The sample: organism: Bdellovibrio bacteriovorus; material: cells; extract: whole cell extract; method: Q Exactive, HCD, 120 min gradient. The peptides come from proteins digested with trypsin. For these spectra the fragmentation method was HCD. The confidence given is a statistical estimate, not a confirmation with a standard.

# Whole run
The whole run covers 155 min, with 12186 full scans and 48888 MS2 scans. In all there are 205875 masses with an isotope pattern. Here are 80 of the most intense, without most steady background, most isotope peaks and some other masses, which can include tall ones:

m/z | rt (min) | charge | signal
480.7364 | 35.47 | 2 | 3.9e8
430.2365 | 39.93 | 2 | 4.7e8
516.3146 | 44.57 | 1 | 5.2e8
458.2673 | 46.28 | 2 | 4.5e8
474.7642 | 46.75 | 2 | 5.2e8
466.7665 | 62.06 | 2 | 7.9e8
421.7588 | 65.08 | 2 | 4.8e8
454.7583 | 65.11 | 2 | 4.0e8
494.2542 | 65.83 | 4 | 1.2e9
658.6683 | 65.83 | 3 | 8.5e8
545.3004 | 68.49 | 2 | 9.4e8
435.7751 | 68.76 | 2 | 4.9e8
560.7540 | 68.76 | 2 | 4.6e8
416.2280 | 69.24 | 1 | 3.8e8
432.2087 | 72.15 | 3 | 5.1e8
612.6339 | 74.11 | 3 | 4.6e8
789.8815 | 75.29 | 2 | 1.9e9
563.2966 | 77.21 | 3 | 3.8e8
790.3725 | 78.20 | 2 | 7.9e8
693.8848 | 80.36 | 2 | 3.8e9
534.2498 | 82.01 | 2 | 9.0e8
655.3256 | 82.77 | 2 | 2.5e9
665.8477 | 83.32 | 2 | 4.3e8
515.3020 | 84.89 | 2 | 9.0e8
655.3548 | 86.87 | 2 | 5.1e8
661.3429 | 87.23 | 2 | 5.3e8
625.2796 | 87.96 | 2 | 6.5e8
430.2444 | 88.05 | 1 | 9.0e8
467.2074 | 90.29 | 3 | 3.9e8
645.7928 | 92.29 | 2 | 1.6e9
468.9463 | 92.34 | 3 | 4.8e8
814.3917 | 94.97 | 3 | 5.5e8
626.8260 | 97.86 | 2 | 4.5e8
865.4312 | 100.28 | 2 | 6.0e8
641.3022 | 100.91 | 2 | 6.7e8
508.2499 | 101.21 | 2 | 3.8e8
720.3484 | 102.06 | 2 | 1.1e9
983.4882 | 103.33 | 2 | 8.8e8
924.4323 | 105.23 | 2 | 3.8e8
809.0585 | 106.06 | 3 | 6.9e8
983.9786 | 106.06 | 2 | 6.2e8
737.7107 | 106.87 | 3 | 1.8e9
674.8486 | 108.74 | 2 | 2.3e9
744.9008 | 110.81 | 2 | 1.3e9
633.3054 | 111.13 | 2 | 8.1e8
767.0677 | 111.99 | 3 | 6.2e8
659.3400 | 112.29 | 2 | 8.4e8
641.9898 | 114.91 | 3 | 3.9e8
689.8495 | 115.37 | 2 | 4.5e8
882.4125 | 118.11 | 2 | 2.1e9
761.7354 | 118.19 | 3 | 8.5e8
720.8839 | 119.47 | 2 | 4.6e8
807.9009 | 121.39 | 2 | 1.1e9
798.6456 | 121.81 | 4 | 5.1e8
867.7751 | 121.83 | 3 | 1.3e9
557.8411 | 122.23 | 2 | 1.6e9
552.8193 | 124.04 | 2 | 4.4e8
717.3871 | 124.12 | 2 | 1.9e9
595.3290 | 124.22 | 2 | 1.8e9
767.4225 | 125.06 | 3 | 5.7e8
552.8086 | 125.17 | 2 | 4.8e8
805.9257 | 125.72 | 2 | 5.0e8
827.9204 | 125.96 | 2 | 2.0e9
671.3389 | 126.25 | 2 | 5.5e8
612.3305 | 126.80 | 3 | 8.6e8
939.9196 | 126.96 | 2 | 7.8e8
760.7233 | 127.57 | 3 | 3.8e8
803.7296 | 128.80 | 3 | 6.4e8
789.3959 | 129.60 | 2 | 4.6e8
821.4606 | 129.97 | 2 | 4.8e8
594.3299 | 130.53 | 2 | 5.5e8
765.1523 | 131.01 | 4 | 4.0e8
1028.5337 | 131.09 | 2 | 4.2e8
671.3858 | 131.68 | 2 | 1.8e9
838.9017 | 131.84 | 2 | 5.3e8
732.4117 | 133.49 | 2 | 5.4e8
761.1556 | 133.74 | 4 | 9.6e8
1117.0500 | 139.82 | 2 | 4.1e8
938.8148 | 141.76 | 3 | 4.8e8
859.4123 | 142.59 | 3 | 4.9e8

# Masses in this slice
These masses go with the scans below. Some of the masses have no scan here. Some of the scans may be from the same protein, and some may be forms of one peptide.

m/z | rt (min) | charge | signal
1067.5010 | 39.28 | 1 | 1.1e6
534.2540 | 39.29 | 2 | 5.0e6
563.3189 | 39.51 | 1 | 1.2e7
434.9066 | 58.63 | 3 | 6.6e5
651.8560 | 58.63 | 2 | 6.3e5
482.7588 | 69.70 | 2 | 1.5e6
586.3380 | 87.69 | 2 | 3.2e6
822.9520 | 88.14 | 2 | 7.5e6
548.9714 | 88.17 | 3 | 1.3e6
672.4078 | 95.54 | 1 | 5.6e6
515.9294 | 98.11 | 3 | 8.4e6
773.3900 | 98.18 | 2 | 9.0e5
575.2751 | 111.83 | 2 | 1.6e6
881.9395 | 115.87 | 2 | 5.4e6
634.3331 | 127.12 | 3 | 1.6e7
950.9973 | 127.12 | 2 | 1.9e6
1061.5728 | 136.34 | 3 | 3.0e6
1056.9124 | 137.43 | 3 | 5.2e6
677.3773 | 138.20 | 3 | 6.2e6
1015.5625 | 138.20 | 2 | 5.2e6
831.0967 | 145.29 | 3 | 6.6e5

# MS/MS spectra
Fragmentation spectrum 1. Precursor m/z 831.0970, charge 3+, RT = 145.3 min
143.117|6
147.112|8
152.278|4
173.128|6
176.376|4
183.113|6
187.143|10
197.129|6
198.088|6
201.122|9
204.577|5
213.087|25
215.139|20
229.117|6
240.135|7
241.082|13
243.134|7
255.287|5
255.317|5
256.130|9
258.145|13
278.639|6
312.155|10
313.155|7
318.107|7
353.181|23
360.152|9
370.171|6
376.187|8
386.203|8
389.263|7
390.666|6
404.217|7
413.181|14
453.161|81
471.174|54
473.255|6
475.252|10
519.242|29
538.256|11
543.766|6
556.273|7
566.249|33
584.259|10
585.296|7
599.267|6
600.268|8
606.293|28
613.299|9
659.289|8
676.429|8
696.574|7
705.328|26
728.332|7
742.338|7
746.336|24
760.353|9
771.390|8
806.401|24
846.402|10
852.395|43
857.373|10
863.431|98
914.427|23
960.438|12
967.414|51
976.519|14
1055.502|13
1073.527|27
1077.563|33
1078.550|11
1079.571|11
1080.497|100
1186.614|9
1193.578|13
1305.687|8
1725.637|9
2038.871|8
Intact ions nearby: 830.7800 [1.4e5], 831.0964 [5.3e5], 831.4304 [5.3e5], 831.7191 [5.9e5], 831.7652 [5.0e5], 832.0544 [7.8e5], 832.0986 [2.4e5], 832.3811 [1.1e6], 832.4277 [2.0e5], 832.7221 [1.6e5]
Proposed peptide: ELQFEQANLIEVTLGSLMEAQK [98%]
Protein: Outer membrane protein (Bd1408, Q6MN54)
Peak identities: [(863.431, "y8"), (1077.563, "y10"), (606.293, "y5"), (1073.527, "b9"), (353.181, "b3-H2O"), (215.139, "a2"), (976.519, "y9"), (258.145, "y2-NH3"), (960.438, "b8"), (475.252, "y4"), (846.402, "b7"), (1186.614, "b10"), (147.112, "y1"), (243.134, "b2")]

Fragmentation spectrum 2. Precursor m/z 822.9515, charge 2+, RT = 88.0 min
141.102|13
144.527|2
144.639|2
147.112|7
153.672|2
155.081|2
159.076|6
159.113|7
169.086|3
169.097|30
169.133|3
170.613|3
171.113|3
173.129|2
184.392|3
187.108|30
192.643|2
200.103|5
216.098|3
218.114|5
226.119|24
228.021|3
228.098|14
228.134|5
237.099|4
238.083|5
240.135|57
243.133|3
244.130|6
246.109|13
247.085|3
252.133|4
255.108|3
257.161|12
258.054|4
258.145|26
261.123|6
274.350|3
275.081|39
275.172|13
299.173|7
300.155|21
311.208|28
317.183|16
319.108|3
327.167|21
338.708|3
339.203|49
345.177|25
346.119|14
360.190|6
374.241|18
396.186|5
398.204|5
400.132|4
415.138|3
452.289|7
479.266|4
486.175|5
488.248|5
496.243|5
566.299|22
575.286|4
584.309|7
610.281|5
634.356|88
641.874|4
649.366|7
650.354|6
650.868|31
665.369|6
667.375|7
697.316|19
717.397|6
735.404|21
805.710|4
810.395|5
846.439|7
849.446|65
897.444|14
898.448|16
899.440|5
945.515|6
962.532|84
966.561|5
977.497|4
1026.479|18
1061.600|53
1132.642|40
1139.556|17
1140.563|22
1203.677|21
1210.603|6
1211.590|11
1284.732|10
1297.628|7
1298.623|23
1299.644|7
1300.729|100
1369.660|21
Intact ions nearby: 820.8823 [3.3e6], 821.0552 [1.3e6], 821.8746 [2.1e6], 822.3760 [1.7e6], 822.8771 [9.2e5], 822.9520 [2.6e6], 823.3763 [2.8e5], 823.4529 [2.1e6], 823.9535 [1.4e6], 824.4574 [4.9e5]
Proposed peptide: VSGTPAAVINTPYVQK [99%]
Protein: 2-nitropropane dioxygenase (Bd2156, Q6ML62)
Peak identities: [(1300.729, "y12"), (634.356, "y5"), (962.532, "y8"), (849.446, "y7"), (240.135, "PAA internal"), (1061.600, "y9"), (339.203, "PAAV internal"), (1132.642, "y10"), (650.868, "y12²⁺"), (169.097, "b2-H2O"), (187.108, "b2"), (258.145, "y2-NH3"), (345.177, "b4"), (226.119, "b3-H2O"), (566.299, "b7-H2O"), (327.167, "b4-H2O"), (1203.677, "y11"), (735.404, "y6"), (374.241, "y3"), (317.183, "a4"), (228.098, "SGT-H2O internal"), (246.109, "SGT internal"), (275.172, "y2"), (257.161, "y2-H2O"), (147.112, "y1"), (584.309, "b7"), (452.289, "PAAVI internal"), (159.113, "a2"), (261.123, "PY internal"), (244.130, "b3"), (665.369, "b8-H2O"), (717.397, "y6-H2O"), (360.190, "PYV internal"), (159.076, "GT internal"), (488.248, "PYVQ internal"), (228.134, "IN internal"), (171.113, "AV internal"), (216.098, "NT internal")]

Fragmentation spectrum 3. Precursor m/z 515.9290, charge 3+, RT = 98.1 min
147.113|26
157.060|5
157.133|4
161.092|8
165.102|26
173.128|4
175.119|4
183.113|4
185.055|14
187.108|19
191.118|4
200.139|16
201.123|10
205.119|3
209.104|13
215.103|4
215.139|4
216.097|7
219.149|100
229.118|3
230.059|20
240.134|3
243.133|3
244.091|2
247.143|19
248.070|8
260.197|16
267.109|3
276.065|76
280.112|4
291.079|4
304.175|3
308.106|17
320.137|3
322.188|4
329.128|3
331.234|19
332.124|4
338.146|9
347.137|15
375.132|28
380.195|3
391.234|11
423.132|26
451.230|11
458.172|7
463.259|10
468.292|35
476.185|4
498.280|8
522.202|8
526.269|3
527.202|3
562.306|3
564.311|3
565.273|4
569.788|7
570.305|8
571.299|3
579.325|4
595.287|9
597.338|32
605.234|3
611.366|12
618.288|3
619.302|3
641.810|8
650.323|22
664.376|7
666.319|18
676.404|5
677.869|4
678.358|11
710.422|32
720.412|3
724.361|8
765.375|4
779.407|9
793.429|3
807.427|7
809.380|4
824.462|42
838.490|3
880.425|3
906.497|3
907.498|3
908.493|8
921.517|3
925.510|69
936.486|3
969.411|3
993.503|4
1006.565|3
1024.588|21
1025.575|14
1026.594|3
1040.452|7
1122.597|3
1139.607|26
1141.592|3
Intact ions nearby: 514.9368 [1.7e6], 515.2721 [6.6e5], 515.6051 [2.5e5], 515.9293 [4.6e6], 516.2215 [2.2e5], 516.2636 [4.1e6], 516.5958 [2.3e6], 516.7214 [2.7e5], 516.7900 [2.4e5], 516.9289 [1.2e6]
Proposed peptide: VFC[+57.0215]DVTNLEHALK [99%]
Protein: 2-nitropropane dioxygenase (Bd2156, Q6ML62)
Peak identities: [(219.149, "a2"), (276.065, "C[+57.0215]D internal"), (925.510, "y8"), (824.462, "y7"), (468.292, "y4"), (710.422, "y6"), (597.338, "y5"), (375.132, "C[+57.0215]DV internal"), (1139.607, "y10"), (147.113, "y1"), (423.132, "FC[+57.0215]D internal"), (650.323, "y11²⁺"), (1024.588, "y9"), (187.108, "DV-CO internal"), (247.143, "b2"), (331.234, "y3"), (308.106, "FC[+57.0215] internal"), (260.197, "y2"), (209.104, "HA internal"), (451.230, "LEHA internal"), (201.123, "VT internal"), (463.259, "y8²⁺"), (338.146, "EHA internal"), (248.070, "C[+57.0215]D-CO internal"), (908.493, "y8-NH3"), (570.305, "y10²⁺"), (641.810, "y11-NH3²⁺"), (522.202, "b4"), (216.097, "TN internal"), (807.427, "y7-NH3"), (476.185, "C[+57.0215]DVT internal"), (280.112, "FC[+57.0215]-CO internal"), (579.325, "y5-H2O"), (215.139, "LE-CO internal"), (215.103, "DV internal"), (322.188, "HAL internal"), (173.128, "VT-CO internal"), (183.113, "VT-H2O internal"), (907.498, "y8-H2O"), (380.195, "LEH internal"), (320.137, "EHA-H2O internal"), (267.109, "EH internal"), (1006.565, "y9-H2O"), (243.133, "LE internal")]

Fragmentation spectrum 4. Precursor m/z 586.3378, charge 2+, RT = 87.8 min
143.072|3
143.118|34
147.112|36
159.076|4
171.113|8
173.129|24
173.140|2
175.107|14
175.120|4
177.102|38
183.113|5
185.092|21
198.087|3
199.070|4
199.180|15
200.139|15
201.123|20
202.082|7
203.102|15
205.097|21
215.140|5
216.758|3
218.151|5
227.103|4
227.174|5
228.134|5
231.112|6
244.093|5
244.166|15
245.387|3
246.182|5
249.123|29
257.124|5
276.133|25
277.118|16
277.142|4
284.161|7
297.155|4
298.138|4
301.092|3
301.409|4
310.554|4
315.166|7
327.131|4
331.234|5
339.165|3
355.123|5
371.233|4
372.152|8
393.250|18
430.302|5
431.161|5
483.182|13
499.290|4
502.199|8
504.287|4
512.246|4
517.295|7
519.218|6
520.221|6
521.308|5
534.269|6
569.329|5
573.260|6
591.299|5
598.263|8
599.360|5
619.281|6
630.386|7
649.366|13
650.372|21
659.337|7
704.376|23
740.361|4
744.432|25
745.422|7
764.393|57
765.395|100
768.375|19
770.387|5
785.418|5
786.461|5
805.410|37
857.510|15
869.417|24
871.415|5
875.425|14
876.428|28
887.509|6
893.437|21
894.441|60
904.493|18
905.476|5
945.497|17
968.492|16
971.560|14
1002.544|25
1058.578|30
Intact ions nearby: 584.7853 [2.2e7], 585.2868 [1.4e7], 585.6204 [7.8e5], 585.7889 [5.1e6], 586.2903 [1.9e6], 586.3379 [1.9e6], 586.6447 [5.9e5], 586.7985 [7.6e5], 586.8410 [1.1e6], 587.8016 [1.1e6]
Proposed peptide: ISNLNIEQLK [99%]
Protein: Outer membrane protein (Bd1408, Q6MN54)
Peak identities: [(147.112, "y1"), (1058.578, "y9"), (744.432, "y6"), (173.129, "a2"), (201.123, "b2"), (857.510, "y7"), (971.560, "y8"), (630.386, "y5"), (517.295, "y4"), (315.166, "b3"), (183.113, "b2-H2O"), (371.233, "y3-NH3"), (499.290, "y4-H2O"), (297.155, "b3-H2O"), (298.138, "b3-NH3")]

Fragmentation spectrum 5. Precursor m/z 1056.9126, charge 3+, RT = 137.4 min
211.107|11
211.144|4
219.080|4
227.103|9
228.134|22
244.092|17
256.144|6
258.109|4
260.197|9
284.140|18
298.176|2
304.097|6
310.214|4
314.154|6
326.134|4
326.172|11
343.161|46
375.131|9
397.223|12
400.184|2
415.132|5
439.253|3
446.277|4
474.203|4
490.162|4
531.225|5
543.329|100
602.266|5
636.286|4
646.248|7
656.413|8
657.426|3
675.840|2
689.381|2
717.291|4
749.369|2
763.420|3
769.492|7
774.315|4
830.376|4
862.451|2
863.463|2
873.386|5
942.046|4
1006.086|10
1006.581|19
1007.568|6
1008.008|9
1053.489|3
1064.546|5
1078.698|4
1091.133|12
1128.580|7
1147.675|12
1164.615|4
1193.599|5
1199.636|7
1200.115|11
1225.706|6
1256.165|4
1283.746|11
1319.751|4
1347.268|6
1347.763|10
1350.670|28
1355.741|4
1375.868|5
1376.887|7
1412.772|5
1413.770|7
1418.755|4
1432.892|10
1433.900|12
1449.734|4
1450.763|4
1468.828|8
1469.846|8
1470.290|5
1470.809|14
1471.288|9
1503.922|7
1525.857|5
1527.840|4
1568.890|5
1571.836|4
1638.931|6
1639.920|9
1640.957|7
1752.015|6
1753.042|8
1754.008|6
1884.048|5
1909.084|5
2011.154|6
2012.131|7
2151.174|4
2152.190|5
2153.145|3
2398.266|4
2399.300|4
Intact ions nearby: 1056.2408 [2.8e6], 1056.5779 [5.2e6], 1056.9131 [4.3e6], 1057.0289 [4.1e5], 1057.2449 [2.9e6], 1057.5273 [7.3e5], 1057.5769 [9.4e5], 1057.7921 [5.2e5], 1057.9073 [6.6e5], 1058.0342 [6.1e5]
Proposed peptide: VQDMGADGVIAVGAGAGGHAGPISPLVLIPWLK at M+2 [99%]
Protein: 2-nitropropane dioxygenase (Bd2156, Q6ML62)
Peak identities: [(543.329, "y4"), (343.161, "b3"), (228.134, "b2"), (1006.581, "y21²⁺ 13C"), (284.140, "PW internal"), (244.092, "QD internal"), (1433.900, "y13 13C"), (1091.133, "y23²⁺"), (397.223, "IPW internal"), (1147.675, "y24²⁺"), (211.107, "b2-NH3"), (1347.763, "y29²⁺ 13C"), (1006.086, "y21²⁺"), (1432.892, "y13"), (375.131, "QDM internal"), (260.197, "y2"), (656.413, "y5"), (769.492, "y6"), (1503.922, "y14"), (1640.957, "y15"), (1199.636, "b27²⁺"), (256.144, "PW-CO internal"), (1225.706, "y26²⁺"), (304.097, "DMG internal"), (2011.154, "y21"), (1347.268, "y29²⁺"), (873.386, "b9"), (1470.290, "y31²⁺"), (1412.772, "y30²⁺"), (1375.868, "y12"), (602.266, "b6"), (531.225, "b5"), (2398.266, "b27"), (942.046, "y19²⁺"), (1078.698, "y9"), (717.291, "b7"), (310.214, "PLV internal"), (446.277, "y3"), (326.134, "b3-NH3"), (474.203, "b4"), (211.144, "PI internal"), (774.315, "b8"), (1256.165, "b28²⁺"), (298.176, "PIS internal")]

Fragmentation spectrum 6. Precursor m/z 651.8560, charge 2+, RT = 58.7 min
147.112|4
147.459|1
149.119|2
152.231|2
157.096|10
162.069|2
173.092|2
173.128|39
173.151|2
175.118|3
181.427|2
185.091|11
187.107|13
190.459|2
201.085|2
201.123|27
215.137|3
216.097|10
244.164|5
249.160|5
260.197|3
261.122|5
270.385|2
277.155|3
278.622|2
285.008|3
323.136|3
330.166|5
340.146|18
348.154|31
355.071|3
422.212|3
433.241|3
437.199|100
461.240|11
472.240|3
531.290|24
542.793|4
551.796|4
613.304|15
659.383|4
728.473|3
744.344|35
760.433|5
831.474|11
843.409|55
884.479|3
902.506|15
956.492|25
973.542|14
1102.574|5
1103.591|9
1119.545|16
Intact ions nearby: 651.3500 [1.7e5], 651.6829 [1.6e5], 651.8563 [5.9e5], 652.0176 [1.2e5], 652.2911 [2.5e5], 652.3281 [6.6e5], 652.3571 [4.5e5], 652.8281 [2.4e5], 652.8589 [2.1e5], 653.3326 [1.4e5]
Proposed peptide: SLEAAATKPTWK [99%]
Protein: 2-nitropropane dioxygenase (Bd2156, Q6ML62)
Peak identities: [(173.128, "a2"), (201.123, "b2"), (531.290, "y4"), (902.506, "y8"), (973.542, "y9"), (831.474, "y7"), (760.433, "y6"), (330.166, "b3"), (1102.574, "y10"), (659.383, "y5"), (147.112, "y1"), (551.796, "y10²⁺"), (542.793, "y10-H2O²⁺"), (472.240, "b5")]
Apparently also in the isolation window: SPYIVMTHAER (2+, m/z 652.33): y1 175.118, b2 185.091, b3 348.154, b4 461.240, y5 613.304, y6 744.344, y7 843.409, y8 956.492

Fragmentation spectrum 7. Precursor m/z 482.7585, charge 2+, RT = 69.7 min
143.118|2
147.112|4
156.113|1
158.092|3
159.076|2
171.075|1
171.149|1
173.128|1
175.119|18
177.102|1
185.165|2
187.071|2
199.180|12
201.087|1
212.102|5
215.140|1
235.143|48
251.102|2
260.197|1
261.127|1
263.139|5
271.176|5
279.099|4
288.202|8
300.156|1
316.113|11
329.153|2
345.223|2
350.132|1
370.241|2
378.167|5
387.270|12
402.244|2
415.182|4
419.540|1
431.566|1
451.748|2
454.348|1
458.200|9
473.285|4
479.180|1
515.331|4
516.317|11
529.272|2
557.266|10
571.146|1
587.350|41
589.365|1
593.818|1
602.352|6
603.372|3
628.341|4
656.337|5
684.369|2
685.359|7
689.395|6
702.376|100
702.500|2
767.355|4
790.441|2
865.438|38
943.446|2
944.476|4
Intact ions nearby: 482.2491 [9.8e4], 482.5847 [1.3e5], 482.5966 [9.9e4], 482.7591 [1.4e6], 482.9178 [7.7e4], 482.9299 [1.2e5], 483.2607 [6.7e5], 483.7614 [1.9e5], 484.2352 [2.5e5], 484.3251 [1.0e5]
Proposed peptide: VYDAEVLR [99%]
Protein: Outer membrane protein (Bd1408, Q6MN54)
Peak identities: [(702.376, "y6"), (235.143, "a2"), (587.350, "y5"), (865.438, "y7"), (175.119, "y1"), (387.270, "y3"), (516.317, "y4"), (316.113, "DAE internal"), (288.202, "y2"), (271.176, "y2-NH3"), (263.139, "b2"), (378.167, "b3"), (415.182, "DAEV internal"), (279.099, "YD internal"), (158.092, "y1-NH3"), (251.102, "YD-CO internal"), (684.369, "y6-H2O"), (187.071, "DA internal"), (159.076, "DA-CO internal"), (370.241, "y3-NH3"), (300.156, "AEV internal"), (201.087, "AE internal"), (350.132, "YDA internal")]
Apparently also in the isolation window: RGDEVVTSSGILGR (3+, m/z 482.60): b3 329.153, y3 345.223, b4 458.200, y5 515.331, b5 557.266, b6 656.337, y7 689.395, y8 790.441

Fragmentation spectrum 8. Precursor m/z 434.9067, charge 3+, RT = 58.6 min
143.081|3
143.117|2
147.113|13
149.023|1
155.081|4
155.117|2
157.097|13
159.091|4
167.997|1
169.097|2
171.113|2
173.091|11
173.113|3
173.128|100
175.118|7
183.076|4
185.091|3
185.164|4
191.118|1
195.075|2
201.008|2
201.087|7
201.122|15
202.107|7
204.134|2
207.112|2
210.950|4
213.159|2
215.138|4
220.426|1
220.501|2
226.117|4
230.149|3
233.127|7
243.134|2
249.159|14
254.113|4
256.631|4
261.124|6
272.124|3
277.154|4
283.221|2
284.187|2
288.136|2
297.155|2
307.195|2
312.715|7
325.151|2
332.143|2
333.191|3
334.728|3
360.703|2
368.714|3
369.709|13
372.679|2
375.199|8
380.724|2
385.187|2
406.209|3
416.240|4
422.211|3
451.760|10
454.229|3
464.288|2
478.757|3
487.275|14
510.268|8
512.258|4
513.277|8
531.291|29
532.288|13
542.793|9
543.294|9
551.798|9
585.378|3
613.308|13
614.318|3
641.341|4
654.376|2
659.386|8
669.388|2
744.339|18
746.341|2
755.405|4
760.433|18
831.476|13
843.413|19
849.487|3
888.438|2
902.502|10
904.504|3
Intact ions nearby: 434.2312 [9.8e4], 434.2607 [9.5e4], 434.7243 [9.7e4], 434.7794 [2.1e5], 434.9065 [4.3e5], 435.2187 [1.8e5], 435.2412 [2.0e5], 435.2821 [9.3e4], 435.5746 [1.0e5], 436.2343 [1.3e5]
Same neutral mass as scan 6, in a different charge state and at about the same time. Recurring here: scan 6's b2, y1, y4, y5, y6, y7, y8 and y10²⁺.
Proposed peptide: SLEAAATKPTWK [99%]
Protein: 2-nitropropane dioxygenase (Bd2156, Q6ML62)
Peak identities: [(173.128, "a2"), (531.291, "y4"), (760.433, "y6"), (201.122, "b2"), (487.275, "y9²⁺"), (831.476, "y7"), (147.113, "y1"), (173.091, "AT internal"), (451.760, "y8²⁺"), (902.502, "y8"), (543.294, "y10-H2O²⁺ 13C"), (542.793, "y10-H2O²⁺"), (551.798, "y10²⁺"), (513.277, "y4-H2O"), (659.386, "y5"), (201.087, "EA internal"), (159.091, "imm. W"), (416.240, "y7²⁺"), (254.113, "EAA-H2O internal"), (183.076, "EA-H2O internal"), (155.081, "AT-H2O internal"), (215.138, "LE-CO internal"), (272.124, "EAA internal"), (333.191, "y2"), (230.149, "TK internal"), (143.081, "AA internal"), (478.757, "y9-NH3²⁺"), (454.229, "b5-H2O"), (380.724, "y6²⁺"), (243.134, "LE internal"), (385.187, "PTW internal"), (288.136, "TW internal")]

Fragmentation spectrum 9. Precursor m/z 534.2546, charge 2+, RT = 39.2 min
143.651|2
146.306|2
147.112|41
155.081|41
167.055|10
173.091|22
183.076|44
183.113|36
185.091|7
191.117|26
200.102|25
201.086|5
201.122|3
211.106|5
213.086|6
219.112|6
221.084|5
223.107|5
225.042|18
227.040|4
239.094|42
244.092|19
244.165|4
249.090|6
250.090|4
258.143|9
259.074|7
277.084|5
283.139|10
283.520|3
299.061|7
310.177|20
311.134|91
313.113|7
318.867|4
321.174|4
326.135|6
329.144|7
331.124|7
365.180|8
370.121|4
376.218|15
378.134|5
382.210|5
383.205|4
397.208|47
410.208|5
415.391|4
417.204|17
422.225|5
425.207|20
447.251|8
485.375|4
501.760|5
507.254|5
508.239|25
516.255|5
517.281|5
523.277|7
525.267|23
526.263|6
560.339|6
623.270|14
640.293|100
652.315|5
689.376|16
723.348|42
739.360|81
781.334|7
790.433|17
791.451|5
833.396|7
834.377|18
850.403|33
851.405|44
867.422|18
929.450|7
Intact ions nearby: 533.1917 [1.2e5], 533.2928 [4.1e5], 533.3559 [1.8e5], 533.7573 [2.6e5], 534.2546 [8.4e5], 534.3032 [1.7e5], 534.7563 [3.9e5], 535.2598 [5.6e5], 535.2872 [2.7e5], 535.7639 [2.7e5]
Proposed peptide: EAQVDQSYK [99%]
Protein: 2-nitropropane dioxygenase (Bd2156, Q6ML62)
Peak identities: [(640.293, "y5"), (311.134, "b3-H2O"), (739.360, "y6"), (397.208, "y3"), (183.076, "b2-H2O"), (147.112, "y1"), (850.403, "y7-NH3"), (508.239, "y4-NH3"), (200.102, "AQ internal"), (525.267, "y4"), (173.091, "a2"), (310.177, "y2"), (425.207, "y7-H2O²⁺"), (244.092, "DQ internal"), (867.422, "y7"), (623.270, "y5-NH3"), (329.144, "b3"), (331.124, "DQS internal"), (313.113, "DQS-H2O internal"), (507.254, "y4-H2O"), (201.086, "b2"), (410.208, "b4-H2O")]

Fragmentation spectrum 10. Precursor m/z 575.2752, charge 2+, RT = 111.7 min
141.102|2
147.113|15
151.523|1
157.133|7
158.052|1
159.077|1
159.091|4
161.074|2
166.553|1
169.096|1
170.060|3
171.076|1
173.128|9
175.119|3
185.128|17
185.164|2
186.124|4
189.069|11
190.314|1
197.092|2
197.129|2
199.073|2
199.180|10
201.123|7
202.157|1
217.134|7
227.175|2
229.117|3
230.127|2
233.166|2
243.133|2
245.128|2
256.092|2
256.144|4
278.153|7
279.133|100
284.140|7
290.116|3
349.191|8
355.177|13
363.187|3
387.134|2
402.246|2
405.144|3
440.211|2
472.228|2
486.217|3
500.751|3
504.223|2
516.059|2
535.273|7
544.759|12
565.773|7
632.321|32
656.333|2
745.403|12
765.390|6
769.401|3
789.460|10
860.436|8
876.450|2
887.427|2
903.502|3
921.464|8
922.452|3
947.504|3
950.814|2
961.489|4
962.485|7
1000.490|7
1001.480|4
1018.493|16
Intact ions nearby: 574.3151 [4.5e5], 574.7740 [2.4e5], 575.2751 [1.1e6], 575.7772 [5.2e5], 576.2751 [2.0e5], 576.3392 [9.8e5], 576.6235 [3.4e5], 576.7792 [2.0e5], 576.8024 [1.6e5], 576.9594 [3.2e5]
Proposed peptide: MGTDLPWAMK [99%]
Protein: 2-nitropropane dioxygenase (Bd2156, Q6ML62)
Peak identities: [(632.321, "y5"), (1018.493, "y9"), (147.113, "y1"), (355.177, "PWA internal"), (745.403, "y6"), (189.069, "b2"), (860.436, "y7"), (349.191, "y3"), (1000.490, "y9-H2O"), (278.153, "y2"), (535.273, "y4"), (159.091, "imm. W"), (961.489, "y8"), (1001.480, "y9-NH3"), (500.751, "y9-H2O²⁺"), (290.116, "b3"), (405.144, "b4"), (486.217, "PWAM internal"), (387.134, "b4-H2O"), (161.074, "a2")]

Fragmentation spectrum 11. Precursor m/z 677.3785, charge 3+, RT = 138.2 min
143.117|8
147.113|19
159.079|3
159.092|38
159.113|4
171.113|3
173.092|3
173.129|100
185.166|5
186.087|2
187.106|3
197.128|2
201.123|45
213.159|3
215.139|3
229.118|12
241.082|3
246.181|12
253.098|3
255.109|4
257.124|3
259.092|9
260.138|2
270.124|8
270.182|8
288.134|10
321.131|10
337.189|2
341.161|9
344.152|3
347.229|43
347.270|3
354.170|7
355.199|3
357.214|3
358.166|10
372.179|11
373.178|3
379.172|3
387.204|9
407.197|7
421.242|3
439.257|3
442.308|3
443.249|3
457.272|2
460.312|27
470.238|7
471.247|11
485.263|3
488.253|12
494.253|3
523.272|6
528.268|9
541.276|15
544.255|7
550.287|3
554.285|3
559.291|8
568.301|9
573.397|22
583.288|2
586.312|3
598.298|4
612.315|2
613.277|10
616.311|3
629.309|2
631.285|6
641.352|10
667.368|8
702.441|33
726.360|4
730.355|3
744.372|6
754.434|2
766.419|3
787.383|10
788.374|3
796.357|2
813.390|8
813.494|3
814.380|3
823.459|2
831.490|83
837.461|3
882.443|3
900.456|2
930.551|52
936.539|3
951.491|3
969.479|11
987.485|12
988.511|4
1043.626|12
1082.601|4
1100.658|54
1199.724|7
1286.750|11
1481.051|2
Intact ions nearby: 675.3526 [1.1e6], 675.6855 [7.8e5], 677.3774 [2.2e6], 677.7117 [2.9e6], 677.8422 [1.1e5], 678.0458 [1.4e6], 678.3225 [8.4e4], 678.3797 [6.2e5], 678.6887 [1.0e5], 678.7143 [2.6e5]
Proposed peptide: TVWTAGQSVGLVEEILTVK [99%]
Protein: 2-nitropropane dioxygenase (Bd2156, Q6ML62)
Peak identities: [(173.129, "a2"), (831.490, "y7"), (1100.658, "y10"), (930.551, "y8"), (201.123, "b2"), (347.229, "y3"), (159.092, "imm. W"), (702.441, "y6"), (460.312, "y4"), (573.397, "y5"), (147.113, "y1"), (541.276, "b5-H2O"), (246.181, "y2"), (987.485, "b10"), (1043.626, "y9"), (488.253, "b4"), (229.118, "VE internal"), (969.479, "b10-H2O"), (471.247, "LVEE internal"), (1286.750, "y12"), (372.179, "EEI internal"), (288.134, "WT internal"), (259.092, "EE internal"), (387.204, "b3"), (270.124, "WT-H2O internal"), (143.117, "GL-CO internal"), (559.291, "b5"), (813.390, "b8-H2O"), (270.182, "VGL internal"), (470.238, "b4-H2O"), (1199.724, "y11"), (744.372, "b7"), (185.166, "LV-CO internal"), (726.360, "b7-H2O"), (159.113, "SV-CO internal"), (598.298, "b6-H2O"), (241.082, "EE-H2O internal"), (213.159, "LV internal"), (616.311, "b6"), (257.124, "AGQ internal"), (171.113, "GL internal"), (215.139, "LT internal"), (173.092, "TA internal"), (485.263, "EEIL internal"), (814.380, "b8-NH3"), (357.214, "SVGL internal"), (442.308, "y4-H2O"), (187.106, "SV internal"), (197.128, "LT-H2O internal"), (186.087, "GQ internal"), (457.272, "y8-NH3²⁺"), (260.138, "WT-CO internal")]

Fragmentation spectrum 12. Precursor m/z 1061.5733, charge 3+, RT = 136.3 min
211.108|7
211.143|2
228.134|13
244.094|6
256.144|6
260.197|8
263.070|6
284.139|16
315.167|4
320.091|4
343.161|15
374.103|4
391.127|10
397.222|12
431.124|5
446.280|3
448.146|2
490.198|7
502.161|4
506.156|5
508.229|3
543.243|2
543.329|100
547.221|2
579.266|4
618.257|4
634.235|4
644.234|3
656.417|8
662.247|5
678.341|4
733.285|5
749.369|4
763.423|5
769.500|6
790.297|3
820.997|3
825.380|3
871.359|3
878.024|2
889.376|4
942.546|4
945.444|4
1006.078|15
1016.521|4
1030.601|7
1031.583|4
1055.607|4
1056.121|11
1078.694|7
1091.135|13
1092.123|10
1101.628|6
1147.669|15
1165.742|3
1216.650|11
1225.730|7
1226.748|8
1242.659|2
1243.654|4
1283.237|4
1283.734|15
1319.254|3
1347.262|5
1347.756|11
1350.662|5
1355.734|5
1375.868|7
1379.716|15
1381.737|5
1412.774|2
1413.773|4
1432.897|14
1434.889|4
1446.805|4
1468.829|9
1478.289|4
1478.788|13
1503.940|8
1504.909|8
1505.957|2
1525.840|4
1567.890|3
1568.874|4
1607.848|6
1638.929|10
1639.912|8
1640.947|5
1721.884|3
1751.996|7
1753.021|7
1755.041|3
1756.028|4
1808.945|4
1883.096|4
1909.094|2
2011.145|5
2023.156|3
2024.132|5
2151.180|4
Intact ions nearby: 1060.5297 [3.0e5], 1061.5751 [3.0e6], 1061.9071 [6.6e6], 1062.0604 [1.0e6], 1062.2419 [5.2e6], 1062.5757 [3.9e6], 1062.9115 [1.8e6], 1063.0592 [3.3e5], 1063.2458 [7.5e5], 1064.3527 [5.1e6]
Proposed peptide: VQDM[+15.9949]GADGVIAVGAGAGGHAGPISPLVLIPWLK [99%]
Protein: 2-nitropropane dioxygenase (Bd2156, Q6ML62)
Peak identities: [(543.329, "y4"), (284.139, "PW internal"), (1006.078, "y21²⁺"), (1147.669, "y24²⁺"), (343.161, "b3"), (1432.897, "y13"), (1091.135, "y23²⁺"), (228.134, "b2"), (1478.788, "y31²⁺ 13C"), (397.222, "IPW internal"), (1347.756, "y29²⁺ 13C"), (391.127, "QDM[+15.9949] internal"), (656.417, "y5"), (1503.940, "y14"), (260.197, "y2"), (1225.730, "y26²⁺"), (490.198, "b4"), (1375.868, "y12"), (211.108, "b2-NH3"), (1078.694, "y9"), (244.094, "QD internal"), (769.500, "y6"), (263.070, "DM[+15.9949] internal"), (256.144, "PW-CO internal"), (1347.262, "y29²⁺"), (2011.145, "y21"), (733.285, "b7"), (889.376, "b9"), (1283.237, "y27²⁺"), (618.257, "b6"), (1055.607, "y22²⁺"), (1478.289, "y31²⁺"), (1883.096, "y19"), (315.167, "a3"), (320.091, "DM[+15.9949]G internal"), (1165.742, "y10"), (825.380, "b9-CH4SO"), (871.359, "b9-H2O"), (446.280, "y3"), (1755.041, "y17"), (790.297, "b8"), (820.997, "y15²⁺"), (547.221, "b5"), (211.143, "PI internal"), (878.024, "y17²⁺")]

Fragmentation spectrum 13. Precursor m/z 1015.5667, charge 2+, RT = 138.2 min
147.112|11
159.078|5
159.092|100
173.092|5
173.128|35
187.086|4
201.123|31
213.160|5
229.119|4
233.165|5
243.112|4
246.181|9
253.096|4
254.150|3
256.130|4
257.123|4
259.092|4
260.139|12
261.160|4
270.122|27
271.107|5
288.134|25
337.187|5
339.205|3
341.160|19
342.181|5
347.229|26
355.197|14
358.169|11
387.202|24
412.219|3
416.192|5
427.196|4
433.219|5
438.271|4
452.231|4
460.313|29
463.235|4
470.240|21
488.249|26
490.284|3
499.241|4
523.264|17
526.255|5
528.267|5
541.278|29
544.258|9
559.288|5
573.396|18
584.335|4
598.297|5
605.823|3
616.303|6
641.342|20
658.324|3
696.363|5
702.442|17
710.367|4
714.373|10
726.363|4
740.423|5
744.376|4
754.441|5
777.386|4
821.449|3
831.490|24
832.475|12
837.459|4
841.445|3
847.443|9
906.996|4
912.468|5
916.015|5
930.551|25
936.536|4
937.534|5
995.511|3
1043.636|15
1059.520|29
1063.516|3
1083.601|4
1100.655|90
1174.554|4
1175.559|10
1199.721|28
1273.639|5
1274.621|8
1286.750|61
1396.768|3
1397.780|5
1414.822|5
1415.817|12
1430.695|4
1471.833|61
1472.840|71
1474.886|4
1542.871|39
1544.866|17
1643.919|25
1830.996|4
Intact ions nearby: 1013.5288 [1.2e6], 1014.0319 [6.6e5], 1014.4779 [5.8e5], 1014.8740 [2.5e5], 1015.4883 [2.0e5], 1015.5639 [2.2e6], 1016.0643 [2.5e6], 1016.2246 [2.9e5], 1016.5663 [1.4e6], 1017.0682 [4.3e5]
Same neutral mass as scan 11, at another charge and at about the same time. Shared peaks include scan 11's y4, y5, y6, y8, y9, y10, y11 and y12.
Proposed peptide: TVWTAGQSVGLVEEILTVK [99%]
Protein: 2-nitropropane dioxygenase (Bd2156, Q6ML62)
Peak identities: [(159.092, "imm. W"), (1100.655, "y10"), (1472.840, "y14 13C"), (1286.750, "y12"), (1471.833, "y14"), (1542.871, "y15"), (173.128, "a2"), (201.123, "b2"), (541.278, "b5-H2O"), (460.313, "y4"), (1199.721, "y11"), (270.122, "WT-H2O internal"), (347.229, "y3"), (488.249, "b4"), (1643.919, "y16"), (930.551, "y8"), (288.134, "WT internal"), (387.202, "b3"), (470.240, "b4-H2O"), (573.396, "y5"), (702.442, "y6"), (1043.636, "y9"), (260.139, "WT-CO internal"), (147.112, "y1"), (358.169, "TAGQ internal"), (246.181, "y2"), (616.303, "b6"), (213.160, "LV internal"), (416.192, "WTAG internal"), (598.297, "b6-H2O"), (1414.822, "y13"), (1397.780, "y13-NH3"), (173.092, "TA internal"), (559.288, "b5"), (906.996, "y17-NH3²⁺"), (259.092, "EE internal"), (726.363, "b7-H2O"), (257.123, "AGQ internal"), (229.119, "VE internal")]

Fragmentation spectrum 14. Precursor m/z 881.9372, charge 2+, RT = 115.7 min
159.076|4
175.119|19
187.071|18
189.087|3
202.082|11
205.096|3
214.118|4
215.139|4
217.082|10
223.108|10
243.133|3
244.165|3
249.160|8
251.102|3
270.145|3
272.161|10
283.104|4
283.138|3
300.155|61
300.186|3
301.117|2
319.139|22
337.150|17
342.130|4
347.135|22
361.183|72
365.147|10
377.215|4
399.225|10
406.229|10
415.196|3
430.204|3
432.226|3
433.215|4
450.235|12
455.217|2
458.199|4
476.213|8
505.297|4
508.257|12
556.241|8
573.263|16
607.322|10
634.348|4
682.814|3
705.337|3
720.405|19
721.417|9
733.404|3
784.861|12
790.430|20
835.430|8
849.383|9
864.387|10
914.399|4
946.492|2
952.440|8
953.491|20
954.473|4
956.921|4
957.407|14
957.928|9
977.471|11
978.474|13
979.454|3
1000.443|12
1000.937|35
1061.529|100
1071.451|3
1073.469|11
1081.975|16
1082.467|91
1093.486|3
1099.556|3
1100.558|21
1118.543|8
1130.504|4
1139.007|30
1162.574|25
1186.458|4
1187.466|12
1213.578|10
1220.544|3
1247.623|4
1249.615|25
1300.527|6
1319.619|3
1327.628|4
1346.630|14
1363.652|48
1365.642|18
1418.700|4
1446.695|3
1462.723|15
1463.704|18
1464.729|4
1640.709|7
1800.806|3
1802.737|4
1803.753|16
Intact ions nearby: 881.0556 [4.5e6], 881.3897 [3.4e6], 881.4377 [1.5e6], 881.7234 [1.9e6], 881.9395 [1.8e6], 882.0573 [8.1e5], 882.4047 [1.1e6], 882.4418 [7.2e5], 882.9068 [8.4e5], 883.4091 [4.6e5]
Proposed peptide: DAIVNSTPEDIVMTTR at M+1 [99%]
Protein: 2-nitropropane dioxygenase (Bd2156, Q6ML62)
Peak identities: [(1061.529, "y9"), (300.155, "b3"), (1363.652, "y12"), (1249.615, "y11"), (1162.574, "y10"), (720.405, "y6"), (175.119, "y1"), (187.071, "b2"), (1462.723, "y13"), (1346.630, "y12-NH3"), (508.257, "y4"), (399.225, "b4"), (607.322, "y5"), (272.161, "a3"), (835.430, "y7"), (377.215, "y3"), (159.076, "a2"), (342.130, "PED internal"), (433.215, "VMTT internal"), (455.217, "PEDI internal")]

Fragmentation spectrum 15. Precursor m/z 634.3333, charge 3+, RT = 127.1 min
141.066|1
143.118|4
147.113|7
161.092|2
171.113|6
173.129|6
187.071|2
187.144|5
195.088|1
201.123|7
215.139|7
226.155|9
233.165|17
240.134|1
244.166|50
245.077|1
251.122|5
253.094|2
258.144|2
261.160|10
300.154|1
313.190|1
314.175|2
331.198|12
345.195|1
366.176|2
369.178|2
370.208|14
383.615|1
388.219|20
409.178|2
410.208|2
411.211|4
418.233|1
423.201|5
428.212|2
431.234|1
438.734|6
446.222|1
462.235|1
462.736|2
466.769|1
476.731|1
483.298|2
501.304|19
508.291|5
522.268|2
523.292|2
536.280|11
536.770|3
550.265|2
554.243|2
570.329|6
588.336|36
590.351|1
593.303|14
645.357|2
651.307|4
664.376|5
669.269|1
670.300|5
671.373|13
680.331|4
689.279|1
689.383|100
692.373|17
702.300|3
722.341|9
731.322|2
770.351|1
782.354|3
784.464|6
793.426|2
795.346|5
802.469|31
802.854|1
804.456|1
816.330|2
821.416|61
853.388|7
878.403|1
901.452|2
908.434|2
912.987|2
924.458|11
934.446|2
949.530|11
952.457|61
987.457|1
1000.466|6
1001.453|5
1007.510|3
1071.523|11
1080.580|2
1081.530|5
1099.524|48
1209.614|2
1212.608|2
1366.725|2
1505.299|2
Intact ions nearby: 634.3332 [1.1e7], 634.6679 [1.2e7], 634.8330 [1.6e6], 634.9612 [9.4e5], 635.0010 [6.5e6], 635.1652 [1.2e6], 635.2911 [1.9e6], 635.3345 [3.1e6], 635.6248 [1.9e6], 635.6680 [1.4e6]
Proposed peptide: VALDHGVEMFITSLGSPK [99%]
Protein: 2-nitropropane dioxygenase (Bd2156, Q6ML62)
Peak identities: [(689.383, "y7"), (821.416, "b8"), (952.457, "b9"), (244.166, "y2"), (1099.524, "b10"), (588.336, "y6"), (802.469, "y8"), (388.219, "y4"), (501.304, "y5"), (233.165, "FI-CO internal"), (692.373, "b7"), (593.303, "b6"), (370.208, "y4-H2O"), (671.373, "y7-H2O"), (331.198, "y3"), (536.280, "b5"), (924.458, "a9"), (1071.523, "a10"), (949.530, "y9"), (261.160, "FI internal"), (226.155, "y2-H2O"), (147.113, "y1"), (215.139, "IT internal"), (201.123, "SL internal"), (570.329, "y6-H2O"), (173.129, "SL-CO internal"), (171.113, "b2"), (508.291, "a5"), (187.144, "IT-CO internal"), (423.201, "LDHG internal"), (664.376, "a7"), (411.211, "b8²⁺"), (143.118, "a2"), (253.094, "DH internal"), (1212.608, "b11"), (550.265, "b10²⁺"), (934.446, "b9-H2O"), (366.176, "LDH internal"), (1080.580, "y10"), (1209.614, "y11"), (258.144, "SLG internal"), (345.195, "y7²⁺"), (300.154, "ALD internal"), (240.134, "SLG-H2O internal"), (476.731, "b9²⁺"), (195.088, "HG internal"), (313.190, "y3-H2O")]

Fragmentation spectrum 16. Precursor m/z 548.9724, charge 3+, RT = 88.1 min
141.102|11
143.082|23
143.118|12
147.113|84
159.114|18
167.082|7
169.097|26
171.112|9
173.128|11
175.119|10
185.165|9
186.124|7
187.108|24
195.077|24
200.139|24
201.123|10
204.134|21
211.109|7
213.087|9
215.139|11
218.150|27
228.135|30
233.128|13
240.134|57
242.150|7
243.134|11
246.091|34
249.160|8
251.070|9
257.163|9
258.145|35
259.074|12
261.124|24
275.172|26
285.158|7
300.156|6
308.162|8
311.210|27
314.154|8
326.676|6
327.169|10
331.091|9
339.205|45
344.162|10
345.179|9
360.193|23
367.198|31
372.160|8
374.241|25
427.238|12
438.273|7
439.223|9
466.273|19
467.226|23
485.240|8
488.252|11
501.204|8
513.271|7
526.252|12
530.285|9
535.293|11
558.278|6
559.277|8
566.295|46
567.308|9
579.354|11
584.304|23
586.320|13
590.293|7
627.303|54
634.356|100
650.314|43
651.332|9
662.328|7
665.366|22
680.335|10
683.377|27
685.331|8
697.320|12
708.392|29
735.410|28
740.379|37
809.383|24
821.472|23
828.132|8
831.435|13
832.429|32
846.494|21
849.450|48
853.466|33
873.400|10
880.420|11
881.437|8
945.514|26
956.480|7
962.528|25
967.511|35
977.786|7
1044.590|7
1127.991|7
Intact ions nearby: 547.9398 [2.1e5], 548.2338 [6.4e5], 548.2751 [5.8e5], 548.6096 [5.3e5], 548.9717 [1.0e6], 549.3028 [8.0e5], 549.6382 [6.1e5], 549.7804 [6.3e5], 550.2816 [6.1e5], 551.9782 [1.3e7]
Same neutral mass as scan 2, in a different charge state and at about the same time. Shared peaks include that scan's b7, y1, y2, y3, y5, y6, y7 and y8.
Proposed peptide: VSGTPAAVINTPYVQK [99%]
Protein: 2-nitropropane dioxygenase (Bd2156, Q6ML62)
Peak identities: [(634.356, "y5"), (147.113, "y1"), (240.134, "PAA internal"), (849.450, "y7"), (566.295, "b7-H2O"), (339.205, "PAAV internal"), (258.145, "y2-NH3"), (832.429, "y7-NH3"), (735.410, "y6"), (683.377, "b8"), (945.514, "y8-NH3"), (169.097, "b2-H2O"), (275.172, "y2"), (374.241, "y3"), (962.528, "y8"), (187.108, "b2"), (360.193, "PYV internal"), (584.304, "b7"), (665.366, "b8-H2O"), (159.114, "a2"), (831.435, "y7-H2O"), (488.252, "PYVQ internal"), (327.169, "b4-H2O"), (345.179, "b4"), (257.163, "y2-H2O"), (513.271, "b6"), (242.150, "AAV internal")]
Apparently also in the isolation window: MNLLTSYEK (2+, m/z 549.78): b2 246.091, y3 439.223, y4 526.252, y5 627.303, y6 740.379, y7 853.466, y8 967.511

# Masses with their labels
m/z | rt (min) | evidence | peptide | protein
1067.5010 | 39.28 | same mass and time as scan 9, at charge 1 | EAQVDQSYK | 2-nitropropane dioxygenase (Q6ML62)
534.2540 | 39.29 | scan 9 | EAQVDQSYK | 2-nitropropane dioxygenase (Q6ML62)
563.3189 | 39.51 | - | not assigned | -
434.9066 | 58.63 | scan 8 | SLEAAATKPTWK | 2-nitropropane dioxygenase (Q6ML62)
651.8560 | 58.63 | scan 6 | SLEAAATKPTWK | 2-nitropropane dioxygenase (Q6ML62)
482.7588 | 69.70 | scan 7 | VYDAEVLR | Outer membrane protein (Q6MN54)
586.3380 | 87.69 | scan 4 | ISNLNIEQLK | Outer membrane protein (Q6MN54)
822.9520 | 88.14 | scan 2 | VSGTPAAVINTPYVQK | 2-nitropropane dioxygenase (Q6ML62)
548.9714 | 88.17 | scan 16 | VSGTPAAVINTPYVQK | 2-nitropropane dioxygenase (Q6ML62)
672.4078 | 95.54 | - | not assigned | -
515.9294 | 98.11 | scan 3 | VFC[+57.0215]DVTNLEHALK | 2-nitropropane dioxygenase (Q6ML62)
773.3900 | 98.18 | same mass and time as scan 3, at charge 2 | VFC[+57.0215]DVTNLEHALK | 2-nitropropane dioxygenase (Q6ML62)
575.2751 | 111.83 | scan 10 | MGTDLPWAMK | 2-nitropropane dioxygenase (Q6ML62)
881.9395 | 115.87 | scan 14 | DAIVNSTPEDIVMTTR at M+1 | 2-nitropropane dioxygenase (Q6ML62)
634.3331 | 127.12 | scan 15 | VALDHGVEMFITSLGSPK | 2-nitropropane dioxygenase (Q6ML62)
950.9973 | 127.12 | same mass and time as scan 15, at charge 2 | VALDHGVEMFITSLGSPK | 2-nitropropane dioxygenase (Q6ML62)
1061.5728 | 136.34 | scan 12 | VQDM[+15.9949]GADGVIAVGAGAGGHAGPISPLVLIPWLK | 2-nitropropane dioxygenase (Q6ML62)
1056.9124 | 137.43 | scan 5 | VQDMGADGVIAVGAGAGGHAGPISPLVLIPWLK at M+2 | 2-nitropropane dioxygenase (Q6ML62)
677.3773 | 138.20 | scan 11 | TVWTAGQSVGLVEEILTVK | 2-nitropropane dioxygenase (Q6ML62)
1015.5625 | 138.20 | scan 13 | TVWTAGQSVGLVEEILTVK | 2-nitropropane dioxygenase (Q6ML62)
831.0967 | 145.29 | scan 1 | ELQFEQANLIEVTLGSLMEAQK | Outer membrane protein (Q6MN54)

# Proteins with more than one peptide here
- Scans 1, 4 and 7: 3 peptides of Outer membrane protein (Bd1408, Q6MN54). These scans cover residues 318-327, 332-353 and 368-375 of its 462 residues.
- Scans 2, 3, 5, 6, 8, 9, 10, 11, 12, 13, 14, 15 and 16: 9 peptides of 2-nitropropane dioxygenase (Bd2156, Q6ML62). These scans cover residues 90-107, 120-165, 206-256 and 279-309 of its 332 residues.